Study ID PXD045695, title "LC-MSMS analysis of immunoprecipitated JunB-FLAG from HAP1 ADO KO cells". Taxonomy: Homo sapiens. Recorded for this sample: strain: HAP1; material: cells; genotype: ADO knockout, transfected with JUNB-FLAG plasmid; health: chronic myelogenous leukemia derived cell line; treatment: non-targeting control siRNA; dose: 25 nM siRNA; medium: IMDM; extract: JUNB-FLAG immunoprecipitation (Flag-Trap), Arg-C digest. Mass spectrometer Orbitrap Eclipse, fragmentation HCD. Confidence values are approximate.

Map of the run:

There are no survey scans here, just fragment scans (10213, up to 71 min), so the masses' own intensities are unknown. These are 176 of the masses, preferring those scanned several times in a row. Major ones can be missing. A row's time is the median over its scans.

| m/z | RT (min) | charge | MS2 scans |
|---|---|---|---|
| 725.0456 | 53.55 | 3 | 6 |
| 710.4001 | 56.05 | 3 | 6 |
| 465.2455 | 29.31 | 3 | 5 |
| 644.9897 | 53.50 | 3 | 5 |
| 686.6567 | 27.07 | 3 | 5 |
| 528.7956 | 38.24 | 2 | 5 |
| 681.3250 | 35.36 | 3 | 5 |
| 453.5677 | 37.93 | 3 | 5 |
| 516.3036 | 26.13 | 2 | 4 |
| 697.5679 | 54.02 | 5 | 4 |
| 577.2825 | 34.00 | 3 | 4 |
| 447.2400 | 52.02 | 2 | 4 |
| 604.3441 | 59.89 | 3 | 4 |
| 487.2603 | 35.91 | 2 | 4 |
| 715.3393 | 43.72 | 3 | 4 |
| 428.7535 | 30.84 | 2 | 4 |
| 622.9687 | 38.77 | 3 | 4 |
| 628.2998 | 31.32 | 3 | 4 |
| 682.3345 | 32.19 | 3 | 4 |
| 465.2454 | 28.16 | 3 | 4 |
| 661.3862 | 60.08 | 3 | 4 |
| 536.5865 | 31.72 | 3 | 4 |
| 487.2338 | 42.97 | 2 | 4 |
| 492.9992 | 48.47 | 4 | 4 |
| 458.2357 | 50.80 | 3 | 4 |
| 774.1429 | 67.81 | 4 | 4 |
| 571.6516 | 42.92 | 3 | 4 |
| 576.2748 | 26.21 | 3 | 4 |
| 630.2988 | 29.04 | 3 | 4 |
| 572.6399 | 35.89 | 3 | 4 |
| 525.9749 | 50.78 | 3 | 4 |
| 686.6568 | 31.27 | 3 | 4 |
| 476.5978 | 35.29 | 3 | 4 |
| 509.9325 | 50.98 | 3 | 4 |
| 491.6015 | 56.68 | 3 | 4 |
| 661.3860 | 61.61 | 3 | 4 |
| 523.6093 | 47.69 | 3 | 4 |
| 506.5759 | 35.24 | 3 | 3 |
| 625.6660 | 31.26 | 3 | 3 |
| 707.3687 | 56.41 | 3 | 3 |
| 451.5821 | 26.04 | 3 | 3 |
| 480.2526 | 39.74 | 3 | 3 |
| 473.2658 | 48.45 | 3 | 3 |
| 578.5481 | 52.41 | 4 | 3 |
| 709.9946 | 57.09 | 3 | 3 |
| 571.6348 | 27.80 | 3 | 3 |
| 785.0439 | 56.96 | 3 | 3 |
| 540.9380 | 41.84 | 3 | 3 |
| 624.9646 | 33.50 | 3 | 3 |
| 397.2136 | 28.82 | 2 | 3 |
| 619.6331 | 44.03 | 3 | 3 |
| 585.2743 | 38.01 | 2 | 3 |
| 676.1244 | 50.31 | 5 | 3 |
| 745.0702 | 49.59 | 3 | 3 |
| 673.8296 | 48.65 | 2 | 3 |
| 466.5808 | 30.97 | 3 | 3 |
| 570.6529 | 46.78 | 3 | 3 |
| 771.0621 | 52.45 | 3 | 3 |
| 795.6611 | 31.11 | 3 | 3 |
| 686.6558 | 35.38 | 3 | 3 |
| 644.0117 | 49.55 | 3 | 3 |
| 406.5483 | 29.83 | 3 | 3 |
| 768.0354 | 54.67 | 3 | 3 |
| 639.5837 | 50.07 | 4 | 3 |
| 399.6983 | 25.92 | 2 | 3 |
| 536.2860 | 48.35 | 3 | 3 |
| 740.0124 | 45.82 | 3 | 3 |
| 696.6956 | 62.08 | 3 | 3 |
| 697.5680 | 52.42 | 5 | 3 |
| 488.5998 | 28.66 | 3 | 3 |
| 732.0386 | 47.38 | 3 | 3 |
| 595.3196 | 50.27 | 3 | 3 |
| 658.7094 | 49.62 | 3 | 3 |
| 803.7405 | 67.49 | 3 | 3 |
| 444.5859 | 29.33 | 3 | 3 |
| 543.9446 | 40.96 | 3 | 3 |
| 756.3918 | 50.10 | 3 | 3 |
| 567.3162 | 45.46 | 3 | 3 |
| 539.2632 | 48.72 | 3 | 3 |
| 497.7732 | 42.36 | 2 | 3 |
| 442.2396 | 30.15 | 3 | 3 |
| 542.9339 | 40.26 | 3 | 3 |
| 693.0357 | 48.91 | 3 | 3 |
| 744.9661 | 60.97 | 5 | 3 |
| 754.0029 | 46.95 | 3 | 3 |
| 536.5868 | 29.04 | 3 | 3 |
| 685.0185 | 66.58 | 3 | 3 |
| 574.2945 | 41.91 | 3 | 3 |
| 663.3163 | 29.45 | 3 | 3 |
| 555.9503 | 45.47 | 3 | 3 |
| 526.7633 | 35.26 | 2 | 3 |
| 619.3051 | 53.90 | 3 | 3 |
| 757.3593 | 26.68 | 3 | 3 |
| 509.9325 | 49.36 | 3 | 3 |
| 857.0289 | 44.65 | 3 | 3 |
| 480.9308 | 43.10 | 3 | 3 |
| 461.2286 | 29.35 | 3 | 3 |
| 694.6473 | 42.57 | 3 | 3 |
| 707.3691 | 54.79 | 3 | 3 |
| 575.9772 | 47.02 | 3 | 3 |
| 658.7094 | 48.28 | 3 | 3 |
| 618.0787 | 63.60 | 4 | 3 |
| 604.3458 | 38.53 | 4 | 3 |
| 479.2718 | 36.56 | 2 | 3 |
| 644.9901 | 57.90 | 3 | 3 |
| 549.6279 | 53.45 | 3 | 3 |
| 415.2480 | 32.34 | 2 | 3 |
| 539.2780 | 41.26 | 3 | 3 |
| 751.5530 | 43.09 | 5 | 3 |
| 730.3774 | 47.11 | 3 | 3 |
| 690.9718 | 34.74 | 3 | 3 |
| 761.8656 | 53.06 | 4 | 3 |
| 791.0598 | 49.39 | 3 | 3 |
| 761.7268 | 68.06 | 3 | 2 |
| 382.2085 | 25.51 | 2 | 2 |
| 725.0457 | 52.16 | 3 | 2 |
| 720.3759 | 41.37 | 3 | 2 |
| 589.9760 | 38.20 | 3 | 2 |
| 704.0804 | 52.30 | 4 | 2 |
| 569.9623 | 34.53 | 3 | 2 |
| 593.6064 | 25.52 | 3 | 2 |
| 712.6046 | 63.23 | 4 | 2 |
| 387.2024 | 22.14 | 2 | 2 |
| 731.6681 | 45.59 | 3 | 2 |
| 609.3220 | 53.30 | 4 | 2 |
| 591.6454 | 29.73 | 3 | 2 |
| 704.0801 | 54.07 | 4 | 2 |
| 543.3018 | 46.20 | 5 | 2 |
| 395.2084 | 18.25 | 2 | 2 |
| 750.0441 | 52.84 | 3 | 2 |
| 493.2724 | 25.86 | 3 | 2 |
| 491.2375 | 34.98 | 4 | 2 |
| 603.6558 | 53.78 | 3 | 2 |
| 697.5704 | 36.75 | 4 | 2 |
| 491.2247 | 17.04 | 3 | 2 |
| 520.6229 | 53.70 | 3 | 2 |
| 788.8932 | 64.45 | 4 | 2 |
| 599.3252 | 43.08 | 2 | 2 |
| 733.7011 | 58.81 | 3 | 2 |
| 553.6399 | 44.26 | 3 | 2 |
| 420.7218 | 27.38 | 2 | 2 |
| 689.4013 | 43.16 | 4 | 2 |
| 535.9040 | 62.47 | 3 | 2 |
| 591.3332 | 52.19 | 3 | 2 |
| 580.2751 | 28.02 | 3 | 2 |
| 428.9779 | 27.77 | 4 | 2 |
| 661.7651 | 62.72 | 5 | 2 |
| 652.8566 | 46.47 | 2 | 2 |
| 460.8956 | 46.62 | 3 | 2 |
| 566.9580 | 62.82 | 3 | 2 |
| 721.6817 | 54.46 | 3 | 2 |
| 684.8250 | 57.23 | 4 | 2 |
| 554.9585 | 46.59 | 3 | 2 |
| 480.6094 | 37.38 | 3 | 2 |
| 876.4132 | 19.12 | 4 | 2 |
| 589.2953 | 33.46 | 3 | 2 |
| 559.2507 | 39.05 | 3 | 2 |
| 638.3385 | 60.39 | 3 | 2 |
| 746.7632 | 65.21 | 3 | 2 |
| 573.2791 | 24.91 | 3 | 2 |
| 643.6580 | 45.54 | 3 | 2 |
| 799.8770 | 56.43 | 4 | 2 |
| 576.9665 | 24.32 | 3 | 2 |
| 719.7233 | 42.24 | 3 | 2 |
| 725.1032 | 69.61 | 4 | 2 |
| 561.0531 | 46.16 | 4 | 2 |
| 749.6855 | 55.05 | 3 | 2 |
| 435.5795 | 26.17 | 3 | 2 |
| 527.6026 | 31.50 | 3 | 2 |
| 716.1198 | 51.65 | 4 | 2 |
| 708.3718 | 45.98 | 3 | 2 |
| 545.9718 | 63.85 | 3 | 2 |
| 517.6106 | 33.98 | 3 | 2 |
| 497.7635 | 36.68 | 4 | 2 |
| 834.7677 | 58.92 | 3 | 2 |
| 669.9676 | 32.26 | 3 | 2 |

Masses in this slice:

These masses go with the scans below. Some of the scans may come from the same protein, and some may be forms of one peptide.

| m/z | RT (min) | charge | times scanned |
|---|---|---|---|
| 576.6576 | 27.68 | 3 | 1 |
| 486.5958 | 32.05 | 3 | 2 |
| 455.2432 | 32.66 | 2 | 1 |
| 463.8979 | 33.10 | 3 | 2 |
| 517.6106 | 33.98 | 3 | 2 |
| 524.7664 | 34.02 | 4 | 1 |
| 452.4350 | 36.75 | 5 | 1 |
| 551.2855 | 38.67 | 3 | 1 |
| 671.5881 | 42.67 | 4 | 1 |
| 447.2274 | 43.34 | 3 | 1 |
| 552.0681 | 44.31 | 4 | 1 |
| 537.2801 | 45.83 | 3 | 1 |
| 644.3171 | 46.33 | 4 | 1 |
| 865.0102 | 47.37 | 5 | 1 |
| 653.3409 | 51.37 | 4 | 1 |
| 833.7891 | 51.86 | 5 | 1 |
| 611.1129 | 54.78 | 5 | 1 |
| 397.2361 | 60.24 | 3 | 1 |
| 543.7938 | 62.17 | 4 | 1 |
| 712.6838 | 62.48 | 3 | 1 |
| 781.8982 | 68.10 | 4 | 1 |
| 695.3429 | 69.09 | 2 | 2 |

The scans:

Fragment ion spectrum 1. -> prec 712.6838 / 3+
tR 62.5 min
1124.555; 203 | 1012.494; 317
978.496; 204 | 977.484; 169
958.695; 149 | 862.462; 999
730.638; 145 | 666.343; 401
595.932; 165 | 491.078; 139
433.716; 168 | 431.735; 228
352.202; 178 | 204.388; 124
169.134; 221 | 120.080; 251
Identified fragments: 120.08 -> F immonium, 352.20 -> b3, 431.74 -> y7^2, 433.72 -> b8-18^2, 666.34 -> y5, 862.46 -> y7, 977.48 -> y8, 1012.49 -> b10, 1124.56 -> y9
Sequence: THLLTC(+57.02)GTGAFDPVC(+57.02)AFIR [90%]
Protein: Semaphorin-3E (SEMA3E, O15041)

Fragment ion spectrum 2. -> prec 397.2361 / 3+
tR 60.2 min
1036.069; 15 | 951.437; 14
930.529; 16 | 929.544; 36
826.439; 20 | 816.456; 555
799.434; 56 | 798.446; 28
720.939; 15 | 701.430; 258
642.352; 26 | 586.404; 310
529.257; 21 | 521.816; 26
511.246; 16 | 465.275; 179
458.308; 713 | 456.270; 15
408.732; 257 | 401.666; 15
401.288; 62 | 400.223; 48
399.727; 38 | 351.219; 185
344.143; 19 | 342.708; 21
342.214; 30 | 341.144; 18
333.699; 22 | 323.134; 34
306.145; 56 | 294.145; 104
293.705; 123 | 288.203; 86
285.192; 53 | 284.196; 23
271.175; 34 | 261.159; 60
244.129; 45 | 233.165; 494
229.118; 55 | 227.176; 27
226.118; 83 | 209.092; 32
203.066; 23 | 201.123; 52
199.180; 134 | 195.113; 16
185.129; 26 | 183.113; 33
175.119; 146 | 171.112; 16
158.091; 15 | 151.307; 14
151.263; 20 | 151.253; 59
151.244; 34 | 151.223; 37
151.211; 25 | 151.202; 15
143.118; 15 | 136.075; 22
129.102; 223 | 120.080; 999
Identified fragments: 120.08 -> F immonium, 143.12 -> internal VA-28, 158.09 -> y1-17, 171.11 -> internal VA, 175.12 -> y1, 201.12 -> internal EV-28, 229.12 -> internal EV, 233.17 -> a2, 261.16 -> b2, 271.18 -> y2-17, 288.20 -> y2, 342.21 -> y6-18^2, 342.71 -> y6-17^2, 351.22 -> y6^2, 456.27 -> y8-18^2, 465.28 -> y8^2, 521.82 -> y9^2, 701.43 -> y6, 929.54 -> y8
Sequence: FLEVAQITLR [95%]
Protein: Prospero homeobox protein 1 (PROX1, Q92786)

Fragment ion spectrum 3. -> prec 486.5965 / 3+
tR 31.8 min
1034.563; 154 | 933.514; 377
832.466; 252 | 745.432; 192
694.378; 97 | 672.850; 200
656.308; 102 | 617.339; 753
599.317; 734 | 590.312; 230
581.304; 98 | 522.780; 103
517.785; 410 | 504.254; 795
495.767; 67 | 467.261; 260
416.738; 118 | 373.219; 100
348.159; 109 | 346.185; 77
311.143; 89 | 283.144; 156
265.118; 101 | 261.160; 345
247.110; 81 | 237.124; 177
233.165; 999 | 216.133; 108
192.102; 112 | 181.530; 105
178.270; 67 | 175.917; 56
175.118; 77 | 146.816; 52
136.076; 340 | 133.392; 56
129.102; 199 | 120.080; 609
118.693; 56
Identified fragments: 120.08 -> F immonium, 136.08 -> Y immonium, 175.12 -> y1, 216.13 -> internal SK, 233.17 -> a2, 237.12 -> internal YT-28, 247.11 -> internal YT-18, 261.16 -> b2, 265.12 -> internal YT, 346.19 -> y3, 373.22 -> y7^2, 416.74 -> y8^2, 467.26 -> y9^2, 504.25 -> y5, 517.79 -> y10^2, 590.31 -> y11-18^2, 599.32 -> y11^2, 617.34 -> y6, 672.85 -> y12^2, 745.43 -> y7, 832.47 -> y8, 933.51 -> y9, 1034.56 -> y10
Sequence: LFYTTSKLGTGNR [99%]
Protein: Probable ATP-dependent RNA helicase DHX37 (DHX37, Q8IY37)

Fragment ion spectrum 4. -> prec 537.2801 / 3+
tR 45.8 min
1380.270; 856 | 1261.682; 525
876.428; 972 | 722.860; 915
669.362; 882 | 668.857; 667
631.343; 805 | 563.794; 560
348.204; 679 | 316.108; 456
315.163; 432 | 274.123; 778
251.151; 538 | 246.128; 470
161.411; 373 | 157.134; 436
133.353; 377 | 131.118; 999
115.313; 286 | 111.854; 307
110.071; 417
Identified fragments: 110.07 -> H immonium, 246.13 -> a2, 274.12 -> b2, 348.20 -> internal PLH, 563.79 -> y10^2, 668.86 -> y12^2, 669.36 -> y12^2 13C, 876.43 -> y8
Sequence: IC(+57.02)PLHISVKEELDG [60%]
Protein: E3 ubiquitin-protein ligase TRIM35 (TRIM35, Q9UPQ4), if the peptide is right

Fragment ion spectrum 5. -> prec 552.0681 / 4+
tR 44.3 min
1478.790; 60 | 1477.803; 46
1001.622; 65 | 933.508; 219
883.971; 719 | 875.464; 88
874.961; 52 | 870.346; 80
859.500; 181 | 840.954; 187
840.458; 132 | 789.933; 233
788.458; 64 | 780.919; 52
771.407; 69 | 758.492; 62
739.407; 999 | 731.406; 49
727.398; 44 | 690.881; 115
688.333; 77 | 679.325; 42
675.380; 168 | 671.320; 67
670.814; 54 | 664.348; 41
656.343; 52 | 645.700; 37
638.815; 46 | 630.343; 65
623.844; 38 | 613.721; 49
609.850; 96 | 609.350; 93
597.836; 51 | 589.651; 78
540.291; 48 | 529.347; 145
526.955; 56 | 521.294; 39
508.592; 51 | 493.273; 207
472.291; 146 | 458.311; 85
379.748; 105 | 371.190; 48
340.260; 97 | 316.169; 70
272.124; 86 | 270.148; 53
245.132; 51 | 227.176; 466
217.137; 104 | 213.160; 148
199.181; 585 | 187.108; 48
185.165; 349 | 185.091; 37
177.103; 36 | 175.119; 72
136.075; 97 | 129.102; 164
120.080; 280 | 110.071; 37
Identified fragments: 136.08 -> Y immonium, 175.12 -> y1, 185.17 -> internal IV-28, 187.11 -> internal VS, 199.18 -> a2, 213.16 -> internal IV, 227.18 -> b2, 340.26 -> b3, 379.75 -> y6^2, 493.27 -> y12^3, 526.96 -> y13^3, 529.35 -> y4, 589.65 -> y15^3, 609.35 -> y10^2, 609.85 -> y10^2 13C, 690.88 -> y11^2, 739.41 -> y12^2, 758.49 -> y6, 780.92 -> y13-18^2, 789.93 -> y13^2, 840.46 -> y14^2, 840.95 -> y14^2 13C, 874.96 -> y15-18^2, 875.46 -> y15-17^2, 883.97 -> y15^2, 933.51 -> y16^2, 1001.62 -> y8, 1477.80 -> y12
Sequence: LLIVSTTPYSEKDTKQILR [99%]
Protein: RuvB-like 2 (RUVBL2, Q9Y230)

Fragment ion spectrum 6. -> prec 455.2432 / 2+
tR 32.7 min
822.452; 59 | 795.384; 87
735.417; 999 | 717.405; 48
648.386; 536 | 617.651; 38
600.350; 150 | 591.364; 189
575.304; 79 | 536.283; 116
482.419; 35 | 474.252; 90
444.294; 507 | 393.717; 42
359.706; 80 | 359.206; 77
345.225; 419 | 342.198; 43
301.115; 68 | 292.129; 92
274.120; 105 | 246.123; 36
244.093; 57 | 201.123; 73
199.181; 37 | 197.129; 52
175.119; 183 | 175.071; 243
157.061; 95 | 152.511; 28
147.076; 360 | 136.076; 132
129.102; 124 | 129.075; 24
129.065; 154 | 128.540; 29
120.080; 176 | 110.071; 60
Identified fragments: 120.08 -> F immonium, 147.08 -> a2, 157.06 -> b2-18, 175.07 -> b2, 175.12 -> y1, 244.09 -> b3-18, 274.12 -> internal SGF-18, 292.13 -> internal SGF, 301.12 -> b4-18, 345.23 -> y3, 359.21 -> y7-18^2, 444.29 -> y4, 591.36 -> y5, 648.39 -> y6, 717.41 -> y7-18, 735.42 -> y7, 822.45 -> y8
Sequence: SSSGFVGLR [99%]
Protein: Ubiquitin carboxyl-terminal hydrolase 24 (USP24, Q9UPU5)

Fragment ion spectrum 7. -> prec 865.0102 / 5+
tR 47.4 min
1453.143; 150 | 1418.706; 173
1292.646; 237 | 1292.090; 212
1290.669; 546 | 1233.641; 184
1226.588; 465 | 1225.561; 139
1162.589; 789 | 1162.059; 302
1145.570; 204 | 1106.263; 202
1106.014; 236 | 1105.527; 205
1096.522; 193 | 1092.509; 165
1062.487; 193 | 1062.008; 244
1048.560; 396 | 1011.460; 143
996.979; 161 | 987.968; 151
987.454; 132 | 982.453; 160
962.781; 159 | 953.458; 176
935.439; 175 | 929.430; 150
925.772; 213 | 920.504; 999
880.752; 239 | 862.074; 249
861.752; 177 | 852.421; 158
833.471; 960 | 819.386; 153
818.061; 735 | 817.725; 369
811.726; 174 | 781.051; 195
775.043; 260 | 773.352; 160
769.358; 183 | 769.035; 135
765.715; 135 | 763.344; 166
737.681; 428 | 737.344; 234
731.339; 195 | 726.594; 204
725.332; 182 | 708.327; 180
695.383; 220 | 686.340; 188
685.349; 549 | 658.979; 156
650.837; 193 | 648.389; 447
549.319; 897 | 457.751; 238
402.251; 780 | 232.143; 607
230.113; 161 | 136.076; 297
Identified fragments: 136.08 -> Y immonium, 230.11 -> internal TQ, 232.14 -> y2, 402.25 -> y4, 457.75 -> b7^2, 549.32 -> y5, 648.39 -> y6, 650.84 -> b11^2, 685.35 -> b5, 708.33 -> b18^3, 737.34 -> b19^3, 737.68 -> b19^3 13C, 775.04 -> b20^3, 817.73 -> b21^3, 818.06 -> b21^3 13C, 833.47 -> y8, 852.42 -> b14^2, 920.50 -> y9, 987.97 -> b17-17^2, 1048.56 -> y10, 1062.01 -> b18^2, 1145.57 -> y11-17, 1162.06 -> b20^2, 1233.64 -> y12, 1290.67 -> y13
Sequence: RHIYDTKLGTDKC(+57.02)DNSSMSLQMGYTQGANQSGQVFGLGR [99%]
Protein: Calponin-2 (CNN2, Q99439)

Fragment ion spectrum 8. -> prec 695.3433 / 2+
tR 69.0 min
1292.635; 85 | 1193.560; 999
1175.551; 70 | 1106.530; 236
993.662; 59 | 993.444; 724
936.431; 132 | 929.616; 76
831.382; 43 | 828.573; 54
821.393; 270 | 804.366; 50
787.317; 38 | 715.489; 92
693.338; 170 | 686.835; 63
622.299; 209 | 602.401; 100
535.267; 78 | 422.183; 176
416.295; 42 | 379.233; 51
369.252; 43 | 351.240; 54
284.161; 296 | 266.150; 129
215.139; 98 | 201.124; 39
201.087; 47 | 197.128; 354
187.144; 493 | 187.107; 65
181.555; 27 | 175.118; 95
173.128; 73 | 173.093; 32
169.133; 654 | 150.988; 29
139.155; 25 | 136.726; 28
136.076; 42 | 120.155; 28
Identified fragments: 173.09 -> a2, 175.12 -> y1, 201.09 -> b2, 622.30 -> y5, 686.84 -> prec-17^2, 693.34 -> y6
Sequence: EAPTQGLAC(+57.02)VSTR [90%]
Protein: Kinesin-like protein KIF26A (KIF26A, Q9ULI4)

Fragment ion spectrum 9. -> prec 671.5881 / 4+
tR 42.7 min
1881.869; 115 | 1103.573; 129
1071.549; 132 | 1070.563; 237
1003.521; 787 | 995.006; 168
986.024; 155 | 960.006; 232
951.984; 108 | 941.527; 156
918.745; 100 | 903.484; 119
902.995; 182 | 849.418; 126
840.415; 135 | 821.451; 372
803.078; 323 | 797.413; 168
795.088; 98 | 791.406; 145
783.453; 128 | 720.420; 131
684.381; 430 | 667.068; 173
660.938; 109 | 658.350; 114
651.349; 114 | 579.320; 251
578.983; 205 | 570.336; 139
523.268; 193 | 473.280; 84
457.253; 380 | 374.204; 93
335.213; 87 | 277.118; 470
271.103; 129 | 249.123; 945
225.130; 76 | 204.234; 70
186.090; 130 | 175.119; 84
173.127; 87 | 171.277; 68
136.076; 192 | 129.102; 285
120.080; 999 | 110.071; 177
Identified fragments: 120.08 -> F immonium, 136.08 -> Y immonium, 175.12 -> y1, 249.12 -> a2, 277.12 -> b2, 457.25 -> y4, 570.34 -> y5, 684.38 -> y6, 720.42 -> y13^2, 783.45 -> y7, 803.08 -> y23^3, 821.45 -> y15^2, 941.53 -> y9, 960.01 -> y17^2, 995.01 -> y18-17^2, 1003.52 -> y18^2, 1070.56 -> y10, 1103.57 -> y20^2
Sequence: FEGGSSLSNYSDLKKESAVNLNAPR [99%]
Protein: FYVE, RhoGEF and PH domain-containing protein 4 (FGD4, Q96M96)

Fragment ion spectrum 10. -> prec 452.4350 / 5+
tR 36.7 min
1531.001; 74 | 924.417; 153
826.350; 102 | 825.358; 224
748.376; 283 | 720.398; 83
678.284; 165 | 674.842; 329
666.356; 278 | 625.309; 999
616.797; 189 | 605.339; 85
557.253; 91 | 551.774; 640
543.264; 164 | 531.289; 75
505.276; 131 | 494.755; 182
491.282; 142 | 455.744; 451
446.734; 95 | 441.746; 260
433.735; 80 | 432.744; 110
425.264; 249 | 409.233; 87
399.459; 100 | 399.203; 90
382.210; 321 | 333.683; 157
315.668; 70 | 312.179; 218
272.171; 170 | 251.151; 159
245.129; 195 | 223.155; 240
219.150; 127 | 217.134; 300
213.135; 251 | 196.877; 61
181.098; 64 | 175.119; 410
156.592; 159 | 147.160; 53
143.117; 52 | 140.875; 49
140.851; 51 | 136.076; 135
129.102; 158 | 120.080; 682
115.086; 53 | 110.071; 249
Identified fragments: 110.07 -> H immonium, 120.08 -> F immonium, 136.08 -> Y immonium, 156.59 -> y2^2, 175.12 -> y1, 213.14 -> y3^2, 217.13 -> internal PF-28, 223.16 -> a2, 245.13 -> internal PF, 251.15 -> b2, 312.18 -> y2, 333.68 -> b6^2, 382.21 -> b7^2, 425.26 -> y3, 446.73 -> b8-18^2, 455.74 -> b8^2, 494.76 -> y7^2, 505.28 -> b9^2, 543.26 -> y8-17^2, 551.77 -> y8^2, 616.80 -> y9-17^2, 625.31 -> y9^2, 666.36 -> b6, 674.84 -> y10^2, 748.38 -> y11^2
Sequence: HIKTGEPFVFNYREDLHR [99%]
Protein: Cotranscriptional regulator ARB2A (ARB2A, Q8WUF8)

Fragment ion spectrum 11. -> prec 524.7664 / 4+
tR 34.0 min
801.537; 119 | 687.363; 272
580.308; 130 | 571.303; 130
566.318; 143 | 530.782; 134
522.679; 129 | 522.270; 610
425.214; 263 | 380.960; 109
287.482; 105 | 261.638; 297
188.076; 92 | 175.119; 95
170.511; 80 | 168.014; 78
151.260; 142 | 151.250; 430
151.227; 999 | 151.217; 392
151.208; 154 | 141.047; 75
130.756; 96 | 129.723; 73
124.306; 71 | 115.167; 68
Identified fragments: 175.12 -> y1, 261.64 -> y4^2, 425.21 -> y3, 522.27 -> y4, 530.78 -> b9^2, 571.30 -> b10-18^2, 580.31 -> b10^2, 687.36 -> b12^2
Sequence: VRIEKMSSEVVDSNPYSR [90%]
Protein: Ubiquitin-like modifier-activating enzyme 5 (UBA5, Q9GZZ9)

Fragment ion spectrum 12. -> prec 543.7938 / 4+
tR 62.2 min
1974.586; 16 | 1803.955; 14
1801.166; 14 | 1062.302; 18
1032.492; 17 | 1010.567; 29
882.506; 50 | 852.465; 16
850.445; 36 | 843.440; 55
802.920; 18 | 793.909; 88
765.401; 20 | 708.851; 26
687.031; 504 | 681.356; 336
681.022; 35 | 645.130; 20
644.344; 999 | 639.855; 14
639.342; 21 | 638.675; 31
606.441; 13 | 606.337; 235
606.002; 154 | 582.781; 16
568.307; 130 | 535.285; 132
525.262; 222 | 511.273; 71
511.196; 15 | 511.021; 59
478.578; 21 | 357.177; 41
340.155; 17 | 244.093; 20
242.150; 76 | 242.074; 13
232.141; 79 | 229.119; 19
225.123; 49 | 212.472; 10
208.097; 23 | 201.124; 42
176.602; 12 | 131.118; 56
Identified fragments: 201.12 -> internal DI-28, 225.12 -> b2-17, 229.12 -> internal DI, 232.14 -> y2, 242.15 -> b2, 244.09 -> internal QD, 340.16 -> b3-17, 357.18 -> b3, 478.58 -> y12^3, 525.26 -> y9^2, 535.29 -> y14^3, 568.31 -> y15^3, 582.78 -> y10^2, 606.00 -> y16^3, 606.34 -> y16^3 13C, 644.34 -> y17^3, 687.03 -> y18^3, 708.85 -> y12-17^2, 765.40 -> y13-17^2, 793.91 -> y14-17^2, 843.44 -> y15-17^2, 1032.49 -> y9-17
Sequence: IQDIVGILRDFGAQREEGR [99%]
Protein: 28S rRNA (cytosine(4447)-C(5))-methyltransferase (NOP2, P46087)

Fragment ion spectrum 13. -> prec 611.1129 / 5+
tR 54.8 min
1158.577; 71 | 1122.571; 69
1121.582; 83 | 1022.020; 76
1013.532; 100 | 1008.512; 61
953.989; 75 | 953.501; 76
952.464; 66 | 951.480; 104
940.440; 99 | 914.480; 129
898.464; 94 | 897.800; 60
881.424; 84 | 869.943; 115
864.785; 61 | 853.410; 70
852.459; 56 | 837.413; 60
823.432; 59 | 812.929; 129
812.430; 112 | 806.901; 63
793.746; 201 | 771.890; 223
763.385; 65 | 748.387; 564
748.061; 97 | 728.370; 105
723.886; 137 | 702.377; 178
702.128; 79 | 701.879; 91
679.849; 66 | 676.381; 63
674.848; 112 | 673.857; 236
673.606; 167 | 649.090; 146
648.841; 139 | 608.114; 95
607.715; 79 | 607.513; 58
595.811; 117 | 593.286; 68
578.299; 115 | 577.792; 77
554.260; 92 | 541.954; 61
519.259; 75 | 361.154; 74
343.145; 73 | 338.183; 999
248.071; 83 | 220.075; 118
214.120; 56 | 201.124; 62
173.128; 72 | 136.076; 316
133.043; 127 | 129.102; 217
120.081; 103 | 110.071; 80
Identified fragments: 110.07 -> H immonium, 120.08 -> F immonium, 133.04 -> a1, 136.08 -> Y immonium, 173.13 -> internal SL-28, 201.12 -> internal SL, 214.12 -> internal VN, 220.08 -> a2, 248.07 -> b2, 338.18 -> y2, 343.15 -> b3-18, 361.15 -> b3, 519.26 -> b10^2, 541.95 -> y13^3, 554.26 -> y4, 607.51 -> prec-18^5, 607.72 -> prec-17^5, 674.85 -> y11^2, 748.06 -> y19^3, 748.39 -> y12^2, 793.75 -> y20^3, 812.43 -> y13^2, 812.93 -> y13^2 13C, 853.41 -> y7, 864.79 -> y22^3, 869.94 -> y14^2, 897.80 -> y23^3, 951.48 -> y15^2, 1121.58 -> y19^2
Sequence: C(+57.02)SLVNVHGAVLYDKFIRPEGEITDYR [99%]
Protein: Interferon-stimulated gene 20 kDa protein (ISG20, Q96AZ6)

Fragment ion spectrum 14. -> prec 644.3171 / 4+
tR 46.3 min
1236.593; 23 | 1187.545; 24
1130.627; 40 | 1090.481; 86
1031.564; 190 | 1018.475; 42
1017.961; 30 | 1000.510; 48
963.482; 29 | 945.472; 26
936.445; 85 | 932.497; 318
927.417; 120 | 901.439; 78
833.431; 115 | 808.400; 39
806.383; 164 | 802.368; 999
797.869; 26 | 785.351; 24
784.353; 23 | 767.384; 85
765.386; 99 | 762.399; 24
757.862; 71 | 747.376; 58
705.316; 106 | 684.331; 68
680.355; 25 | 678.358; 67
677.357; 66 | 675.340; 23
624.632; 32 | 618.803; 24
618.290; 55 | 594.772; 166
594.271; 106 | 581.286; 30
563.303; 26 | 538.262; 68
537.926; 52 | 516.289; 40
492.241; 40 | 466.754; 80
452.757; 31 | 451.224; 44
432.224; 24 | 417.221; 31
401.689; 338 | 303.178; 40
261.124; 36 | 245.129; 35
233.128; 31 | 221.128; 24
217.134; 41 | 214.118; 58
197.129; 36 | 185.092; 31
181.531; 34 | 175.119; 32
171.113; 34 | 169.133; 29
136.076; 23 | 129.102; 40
Identified fragments: 171.11 -> b2, 175.12 -> y1, 492.24 -> y4, 537.93 -> y14^3, 538.26 -> y14^3 13C, 618.80 -> y11^2, 677.36 -> y6, 678.36 -> b7, 684.33 -> y12^2, 747.38 -> b8-18, 757.86 -> y13^2, 765.39 -> b8, 797.87 -> y14-17^2, 806.38 -> y14^2, 808.40 -> y7, 945.47 -> b10-18, 963.48 -> b10, 1236.59 -> y11
Sequence: LGAHEGLSPTPFMNSNLMGKTSER [90%]
Protein: Transcription factor 12 (TCF12, Q99081)

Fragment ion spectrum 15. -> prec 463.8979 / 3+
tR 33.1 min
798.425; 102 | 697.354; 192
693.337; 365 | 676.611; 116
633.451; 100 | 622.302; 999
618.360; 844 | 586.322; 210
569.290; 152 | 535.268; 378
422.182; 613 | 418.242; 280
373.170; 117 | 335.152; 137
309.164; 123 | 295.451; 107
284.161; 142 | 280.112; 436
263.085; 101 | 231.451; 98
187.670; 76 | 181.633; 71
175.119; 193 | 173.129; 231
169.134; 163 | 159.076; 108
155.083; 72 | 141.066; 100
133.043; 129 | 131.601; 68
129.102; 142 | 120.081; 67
Same neutral mass as scan 8, in a different charge state, but 36 min earlier. Shared peaks include that scan's y1, y5 and y6.
Identified fragments: 133.04 -> C(cam) immonium, 175.12 -> y1, 622.30 -> y5, 693.34 -> y6, 697.35 -> b7
Sequence: EAPTQGLAC(+57.02)VSTR [85%] or QDGLSPKEISC(+57.02)R [5%]
The fragments do not clearly separate these candidates.
Protein: Kinesin-like protein KIF26A (KIF26A, Q9ULI4)

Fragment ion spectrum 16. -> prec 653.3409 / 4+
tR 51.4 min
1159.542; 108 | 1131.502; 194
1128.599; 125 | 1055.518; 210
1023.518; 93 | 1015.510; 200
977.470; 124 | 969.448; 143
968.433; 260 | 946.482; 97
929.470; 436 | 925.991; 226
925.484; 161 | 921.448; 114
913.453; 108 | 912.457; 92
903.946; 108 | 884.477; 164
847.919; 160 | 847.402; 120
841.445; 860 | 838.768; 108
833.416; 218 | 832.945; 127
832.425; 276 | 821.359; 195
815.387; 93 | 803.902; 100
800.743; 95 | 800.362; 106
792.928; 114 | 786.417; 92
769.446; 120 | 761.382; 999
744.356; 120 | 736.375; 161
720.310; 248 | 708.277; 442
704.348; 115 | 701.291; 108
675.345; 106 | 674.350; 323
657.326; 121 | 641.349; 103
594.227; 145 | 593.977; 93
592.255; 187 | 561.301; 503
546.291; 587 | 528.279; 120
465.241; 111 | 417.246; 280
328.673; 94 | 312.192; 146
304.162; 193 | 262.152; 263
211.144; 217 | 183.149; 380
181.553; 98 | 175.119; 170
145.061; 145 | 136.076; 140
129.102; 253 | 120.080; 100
Identified fragments: no ion series assigned
Sequence: no reliable match

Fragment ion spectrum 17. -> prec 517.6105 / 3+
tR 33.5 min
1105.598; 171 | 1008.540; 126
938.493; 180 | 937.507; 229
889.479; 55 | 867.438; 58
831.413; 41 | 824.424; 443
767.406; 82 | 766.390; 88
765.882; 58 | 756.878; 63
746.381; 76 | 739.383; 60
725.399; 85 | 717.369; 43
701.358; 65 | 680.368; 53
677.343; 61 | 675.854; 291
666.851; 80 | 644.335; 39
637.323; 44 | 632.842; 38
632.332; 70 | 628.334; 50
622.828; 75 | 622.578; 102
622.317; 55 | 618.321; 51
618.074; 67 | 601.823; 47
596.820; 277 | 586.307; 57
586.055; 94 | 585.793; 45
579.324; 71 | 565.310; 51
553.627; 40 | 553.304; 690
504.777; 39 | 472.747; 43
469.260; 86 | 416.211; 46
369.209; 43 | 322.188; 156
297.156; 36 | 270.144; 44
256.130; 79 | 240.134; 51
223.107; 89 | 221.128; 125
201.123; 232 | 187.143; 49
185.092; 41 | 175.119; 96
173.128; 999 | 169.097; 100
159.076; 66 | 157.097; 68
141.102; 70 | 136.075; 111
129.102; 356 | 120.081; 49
Identified fragments: 120.08 -> F immonium, 141.10 -> internal PA-28, 157.10 -> internal SP-28, 159.08 -> internal SA, 169.10 -> internal PA, 173.13 -> a2, 175.12 -> y1, 185.09 -> internal SP, 201.12 -> b2, 256.13 -> internal ASP, 270.14 -> b3-18, 322.19 -> y2, 469.26 -> y8^2, 504.78 -> y9^2, 553.30 -> y10^2, 579.32 -> y4, 596.82 -> y11^2, 632.33 -> y12^2, 666.85 -> y13-18^2, 675.85 -> y13^2, 680.37 -> y5, 767.41 -> y6, 824.42 -> y7, 937.51 -> y8, 1008.54 -> y9, 1105.60 -> y10
Sequence: SLSASPALGSTKEFR [99%]
Protein: NAD kinase (NADK, O95544)

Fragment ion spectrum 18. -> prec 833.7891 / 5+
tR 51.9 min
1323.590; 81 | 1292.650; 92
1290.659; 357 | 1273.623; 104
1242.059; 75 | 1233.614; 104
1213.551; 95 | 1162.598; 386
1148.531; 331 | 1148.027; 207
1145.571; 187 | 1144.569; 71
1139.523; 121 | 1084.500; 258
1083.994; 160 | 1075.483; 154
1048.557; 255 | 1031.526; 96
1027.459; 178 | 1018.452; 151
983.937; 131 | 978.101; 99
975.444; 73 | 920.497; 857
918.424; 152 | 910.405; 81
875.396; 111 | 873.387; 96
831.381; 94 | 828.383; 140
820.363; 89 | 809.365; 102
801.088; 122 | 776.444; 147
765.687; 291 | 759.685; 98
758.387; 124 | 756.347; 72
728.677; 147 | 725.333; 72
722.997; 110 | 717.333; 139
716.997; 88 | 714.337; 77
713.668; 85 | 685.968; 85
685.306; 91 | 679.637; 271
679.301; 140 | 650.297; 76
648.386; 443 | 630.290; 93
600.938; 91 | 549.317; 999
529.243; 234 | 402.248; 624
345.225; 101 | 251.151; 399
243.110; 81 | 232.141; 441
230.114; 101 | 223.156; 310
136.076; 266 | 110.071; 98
Compared with scan 7, the neutral mass is about 156.11 Da lighter. Recurring here: scan 7's y2, y4, y5, y6, y9, y10 and y13. Shifted by that mass, divided by the ion's charge: that scan's b5 to 529.24 (b4 here), b18^2 to 983.94 (b17^2 here), b19^3 to 685.31 (b18^3 here), b20^2 to 1083.99 (b19^2 here), b20^3 to 723.00 (b19^3 here).
Identified fragments: 110.07 -> H immonium, 136.08 -> Y immonium, 223.16 -> a2, 230.11 -> internal TQ, 232.14 -> y2, 243.11 -> internal NQ, 251.15 -> b2, 345.23 -> y3, 402.25 -> y4, 529.24 -> b4, 549.32 -> y5, 630.29 -> b5, 648.39 -> y6, 685.31 -> b18^3, 723.00 -> b19^3, 758.39 -> b6, 765.69 -> b20^3, 776.44 -> y7, 809.37 -> b21^3, 828.38 -> b22^3, 831.38 -> b14^2, 918.42 -> b16^2, 920.50 -> y9, 978.10 -> b26^3, 983.94 -> b17^2, 1018.45 -> b18-18^2, 1027.46 -> b18^2, 1031.53 -> y10-17, 1048.56 -> y10, 1075.48 -> b19-17^2, 1083.99 -> b19^2, 1084.50 -> b19^2 13C, 1139.52 -> b20-17^2, 1144.57 -> b10, 1145.57 -> y11-17, 1148.03 -> b20^2, 1148.53 -> b20^2 13C, 1162.60 -> y11, 1213.55 -> b21^2, 1242.06 -> b22^2, 1273.62 -> y13-17, 1290.66 -> y13, 1323.59 -> b23^2
Sequence: HIYDTKLGTDKC(+57.02)DNSSMSLQMGYTQGANQSGQVFGLGR [99%]
Protein: Calponin-2 (CNN2, Q99439)

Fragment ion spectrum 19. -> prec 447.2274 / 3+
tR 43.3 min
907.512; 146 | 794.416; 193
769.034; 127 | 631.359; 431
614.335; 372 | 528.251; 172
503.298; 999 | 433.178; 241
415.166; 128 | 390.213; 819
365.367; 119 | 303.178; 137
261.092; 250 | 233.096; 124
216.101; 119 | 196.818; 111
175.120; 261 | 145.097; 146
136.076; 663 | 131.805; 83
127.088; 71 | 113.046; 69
Identified fragments: 136.08 -> Y immonium, 145.10 -> a2, 175.12 -> y1, 216.10 -> internal SQ, 233.10 -> internal TM, 261.09 -> internal ME, 303.18 -> y2, 390.21 -> y3, 415.17 -> b4-18, 433.18 -> b4, 503.30 -> y4, 528.25 -> b5-18, 614.34 -> y5-17, 631.36 -> y5, 794.42 -> y6, 907.51 -> y7
Sequence: ATMELYQISQR [99%]
Protein: Interferon-stimulated gene 20 kDa protein (ISG20, Q96AZ6)

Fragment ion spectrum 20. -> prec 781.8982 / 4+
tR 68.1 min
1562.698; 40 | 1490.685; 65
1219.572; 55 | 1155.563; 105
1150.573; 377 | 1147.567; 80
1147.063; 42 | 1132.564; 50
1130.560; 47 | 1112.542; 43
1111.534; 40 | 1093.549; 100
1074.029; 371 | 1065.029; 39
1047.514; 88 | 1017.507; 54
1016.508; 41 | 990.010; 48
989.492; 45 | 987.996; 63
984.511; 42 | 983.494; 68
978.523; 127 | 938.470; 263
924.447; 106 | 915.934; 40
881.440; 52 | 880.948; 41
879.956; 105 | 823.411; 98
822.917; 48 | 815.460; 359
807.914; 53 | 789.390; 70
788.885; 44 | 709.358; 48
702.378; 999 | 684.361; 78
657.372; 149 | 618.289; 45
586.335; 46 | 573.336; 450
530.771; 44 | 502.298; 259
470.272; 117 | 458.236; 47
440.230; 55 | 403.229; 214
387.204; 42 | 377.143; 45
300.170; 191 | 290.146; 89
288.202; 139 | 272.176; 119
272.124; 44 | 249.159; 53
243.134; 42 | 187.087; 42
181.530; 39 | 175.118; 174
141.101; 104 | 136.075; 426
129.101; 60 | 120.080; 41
Identified fragments: 120.08 -> F immonium, 136.08 -> Y immonium, 175.12 -> y1, 243.13 -> internal IE, 272.12 -> internal VGD, 272.18 -> a2, 290.15 -> y2, 300.17 -> b2, 377.14 -> internal NDF, 387.20 -> b3, 403.23 -> y3, 440.23 -> b4-18, 458.24 -> b4, 502.30 -> y4, 573.34 -> y5, 586.34 -> b5, 657.37 -> b6, 684.36 -> y6-18, 702.38 -> y6, 807.91 -> b14^2, 815.46 -> y7, 823.41 -> y21^3, 881.44 -> b15^2, 938.47 -> b16^2, 978.52 -> y8, 983.49 -> b9, 988.00 -> b17^2, 989.49 -> y17-17^2, 1016.51 -> b18^2, 1065.03 -> b19-18^2, 1074.03 -> b19^2, 1093.55 -> y9, 1112.54 -> b10-18, 1130.56 -> b10, 1132.56 -> y10-18, 1150.57 -> y10, 1155.56 -> b20^2
Sequence: LWSAKAPNDFKLQDFNVGDYIEAVLDR [99%]
Protein: Glycogen phosphorylase, brain form (PYGB, P11216)

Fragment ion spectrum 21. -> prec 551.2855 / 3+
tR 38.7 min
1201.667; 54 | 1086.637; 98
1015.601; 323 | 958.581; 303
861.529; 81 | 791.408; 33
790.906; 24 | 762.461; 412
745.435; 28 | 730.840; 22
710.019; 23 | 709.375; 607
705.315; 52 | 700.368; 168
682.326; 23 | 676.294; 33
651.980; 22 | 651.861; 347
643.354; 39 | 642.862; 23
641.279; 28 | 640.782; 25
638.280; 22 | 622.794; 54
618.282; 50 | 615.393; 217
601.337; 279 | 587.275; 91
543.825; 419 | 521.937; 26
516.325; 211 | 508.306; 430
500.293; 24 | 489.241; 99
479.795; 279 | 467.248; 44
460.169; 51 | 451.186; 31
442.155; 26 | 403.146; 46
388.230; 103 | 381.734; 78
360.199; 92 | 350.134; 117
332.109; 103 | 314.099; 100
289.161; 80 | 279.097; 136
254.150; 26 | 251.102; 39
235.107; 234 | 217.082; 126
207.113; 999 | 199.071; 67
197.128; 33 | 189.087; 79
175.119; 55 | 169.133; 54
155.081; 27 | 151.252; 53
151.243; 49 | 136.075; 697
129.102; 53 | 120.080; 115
Identified fragments: 120.08 -> F immonium, 136.08 -> Y immonium, 155.08 -> internal GP, 169.13 -> internal PV-28, 175.12 -> y1, 189.09 -> internal DT-28, 197.13 -> internal PV, 199.07 -> internal DT-18, 207.11 -> a2, 217.08 -> internal DT, 235.11 -> b2, 251.10 -> internal YD-28, 254.15 -> internal GPV, 279.10 -> internal YD, 289.16 -> y2, 314.10 -> internal DTD-18, 332.11 -> internal DTD, 350.13 -> b3, 381.73 -> y6^2, 388.23 -> y3, 403.15 -> internal DTDA, 451.19 -> b4, 479.80 -> y8^2, 508.31 -> y9^2, 516.33 -> y4, 543.83 -> y10^2, 601.34 -> y11^2, 615.39 -> y5, 642.86 -> y12-18^2, 643.35 -> y12-17^2, 651.86 -> y12^2, 700.37 -> y13-18^2, 709.38 -> y13^2, 745.44 -> y6-17, 762.46 -> y6, 790.91 -> y14^2, 791.41 -> y14^2 13C, 861.53 -> y7, 958.58 -> y8, 1015.60 -> y9, 1086.64 -> y10, 1201.67 -> y11
Sequence: AYDTDAGPVFVKVNR [99%]
Protein: Fructosamine-3-kinase (FN3K, Q9H479)

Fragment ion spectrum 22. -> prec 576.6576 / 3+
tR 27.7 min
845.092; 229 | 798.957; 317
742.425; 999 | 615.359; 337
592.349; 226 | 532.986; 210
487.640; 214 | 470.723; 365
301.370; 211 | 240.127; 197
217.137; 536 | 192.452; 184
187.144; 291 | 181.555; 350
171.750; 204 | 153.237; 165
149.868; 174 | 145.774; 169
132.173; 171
Identified fragments: 217.14 -> a2, 615.36 -> y5, 742.43 -> y12^2, 798.96 -> y13^2
Sequence: MLVQRKDELLQQAR [60%]
Protein: E3 ubiquitin-protein ligase AMFR (AMFR, Q9UKV5), if the peptide is right

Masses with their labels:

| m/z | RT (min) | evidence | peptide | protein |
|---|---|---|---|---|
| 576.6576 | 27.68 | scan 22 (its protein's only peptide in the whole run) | MLVQRKDELLQQAR (uncertain) | AMFR, if the peptide is right (rests on one peptide) |
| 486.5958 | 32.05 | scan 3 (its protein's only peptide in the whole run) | LFYTTSKLGTGNR | DHX37 (rests on one peptide) |
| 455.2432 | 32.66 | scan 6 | SSSGFVGLR | USP24 |
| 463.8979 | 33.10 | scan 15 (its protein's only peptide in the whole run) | EAPTQGLAC(+57.02)VSTR | KIF26A (rests on one peptide) |
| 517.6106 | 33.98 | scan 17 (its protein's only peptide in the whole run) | SLSASPALGSTKEFR | NADK (rests on one peptide) |
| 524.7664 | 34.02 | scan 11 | VRIEKMSSEVVDSNPYSR | UBA5 |
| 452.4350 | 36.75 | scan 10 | HIKTGEPFVFNYREDLHR | ARB2A |
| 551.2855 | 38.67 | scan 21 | AYDTDAGPVFVKVNR | FN3K |
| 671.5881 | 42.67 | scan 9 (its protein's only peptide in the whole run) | FEGGSSLSNYSDLKKESAVNLNAPR | FGD4 (rests on one peptide) |
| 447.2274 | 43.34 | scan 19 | ATMELYQISQR | ISG20 |
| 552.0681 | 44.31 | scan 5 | LLIVSTTPYSEKDTKQILR | RUVBL2 |
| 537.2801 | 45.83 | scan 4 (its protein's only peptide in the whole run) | IC(+57.02)PLHISVKEELDG (uncertain) | TRIM35, if the peptide is right (rests on one peptide) |
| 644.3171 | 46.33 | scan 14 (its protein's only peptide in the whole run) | LGAHEGLSPTPFMNSNLMGKTSER | TCF12 (rests on one peptide) |
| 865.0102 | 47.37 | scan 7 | RHIYDTKLGTDKC(+57.02)DNSSMSLQMGYTQGANQSGQVFGLGR | CNN2 |
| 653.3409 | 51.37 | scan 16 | not assigned | - |
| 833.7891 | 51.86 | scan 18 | HIYDTKLGTDKC(+57.02)DNSSMSLQMGYTQGANQSGQVFGLGR | CNN2 |
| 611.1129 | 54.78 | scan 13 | C(+57.02)SLVNVHGAVLYDKFIRPEGEITDYR | ISG20 |
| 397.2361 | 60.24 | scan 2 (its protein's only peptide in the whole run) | FLEVAQITLR | PROX1 (rests on one peptide) |
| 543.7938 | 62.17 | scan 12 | IQDIVGILRDFGAQREEGR | NOP2 |
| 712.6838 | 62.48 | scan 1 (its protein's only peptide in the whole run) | THLLTC(+57.02)GTGAFDPVC(+57.02)AFIR | SEMA3E (rests on one peptide) |
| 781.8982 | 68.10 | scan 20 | LWSAKAPNDFKLQDFNVGDYIEAVLDR | PYGB |
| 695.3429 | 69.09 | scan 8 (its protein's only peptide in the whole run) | EAPTQGLAC(+57.02)VSTR | KIF26A (rests on one peptide) |

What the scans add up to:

- Scans 7 and 18: 2 peptides of Calponin-2 (CNN2, Q99439). These scans cover residues 228-266 of its 309 residues.
- Scans 13 and 19: 2 peptides of Interferon-stimulated gene 20 kDa protein (ISG20, Q96AZ6). These scans cover residues 28-53 and 157-167 of its 181 residues.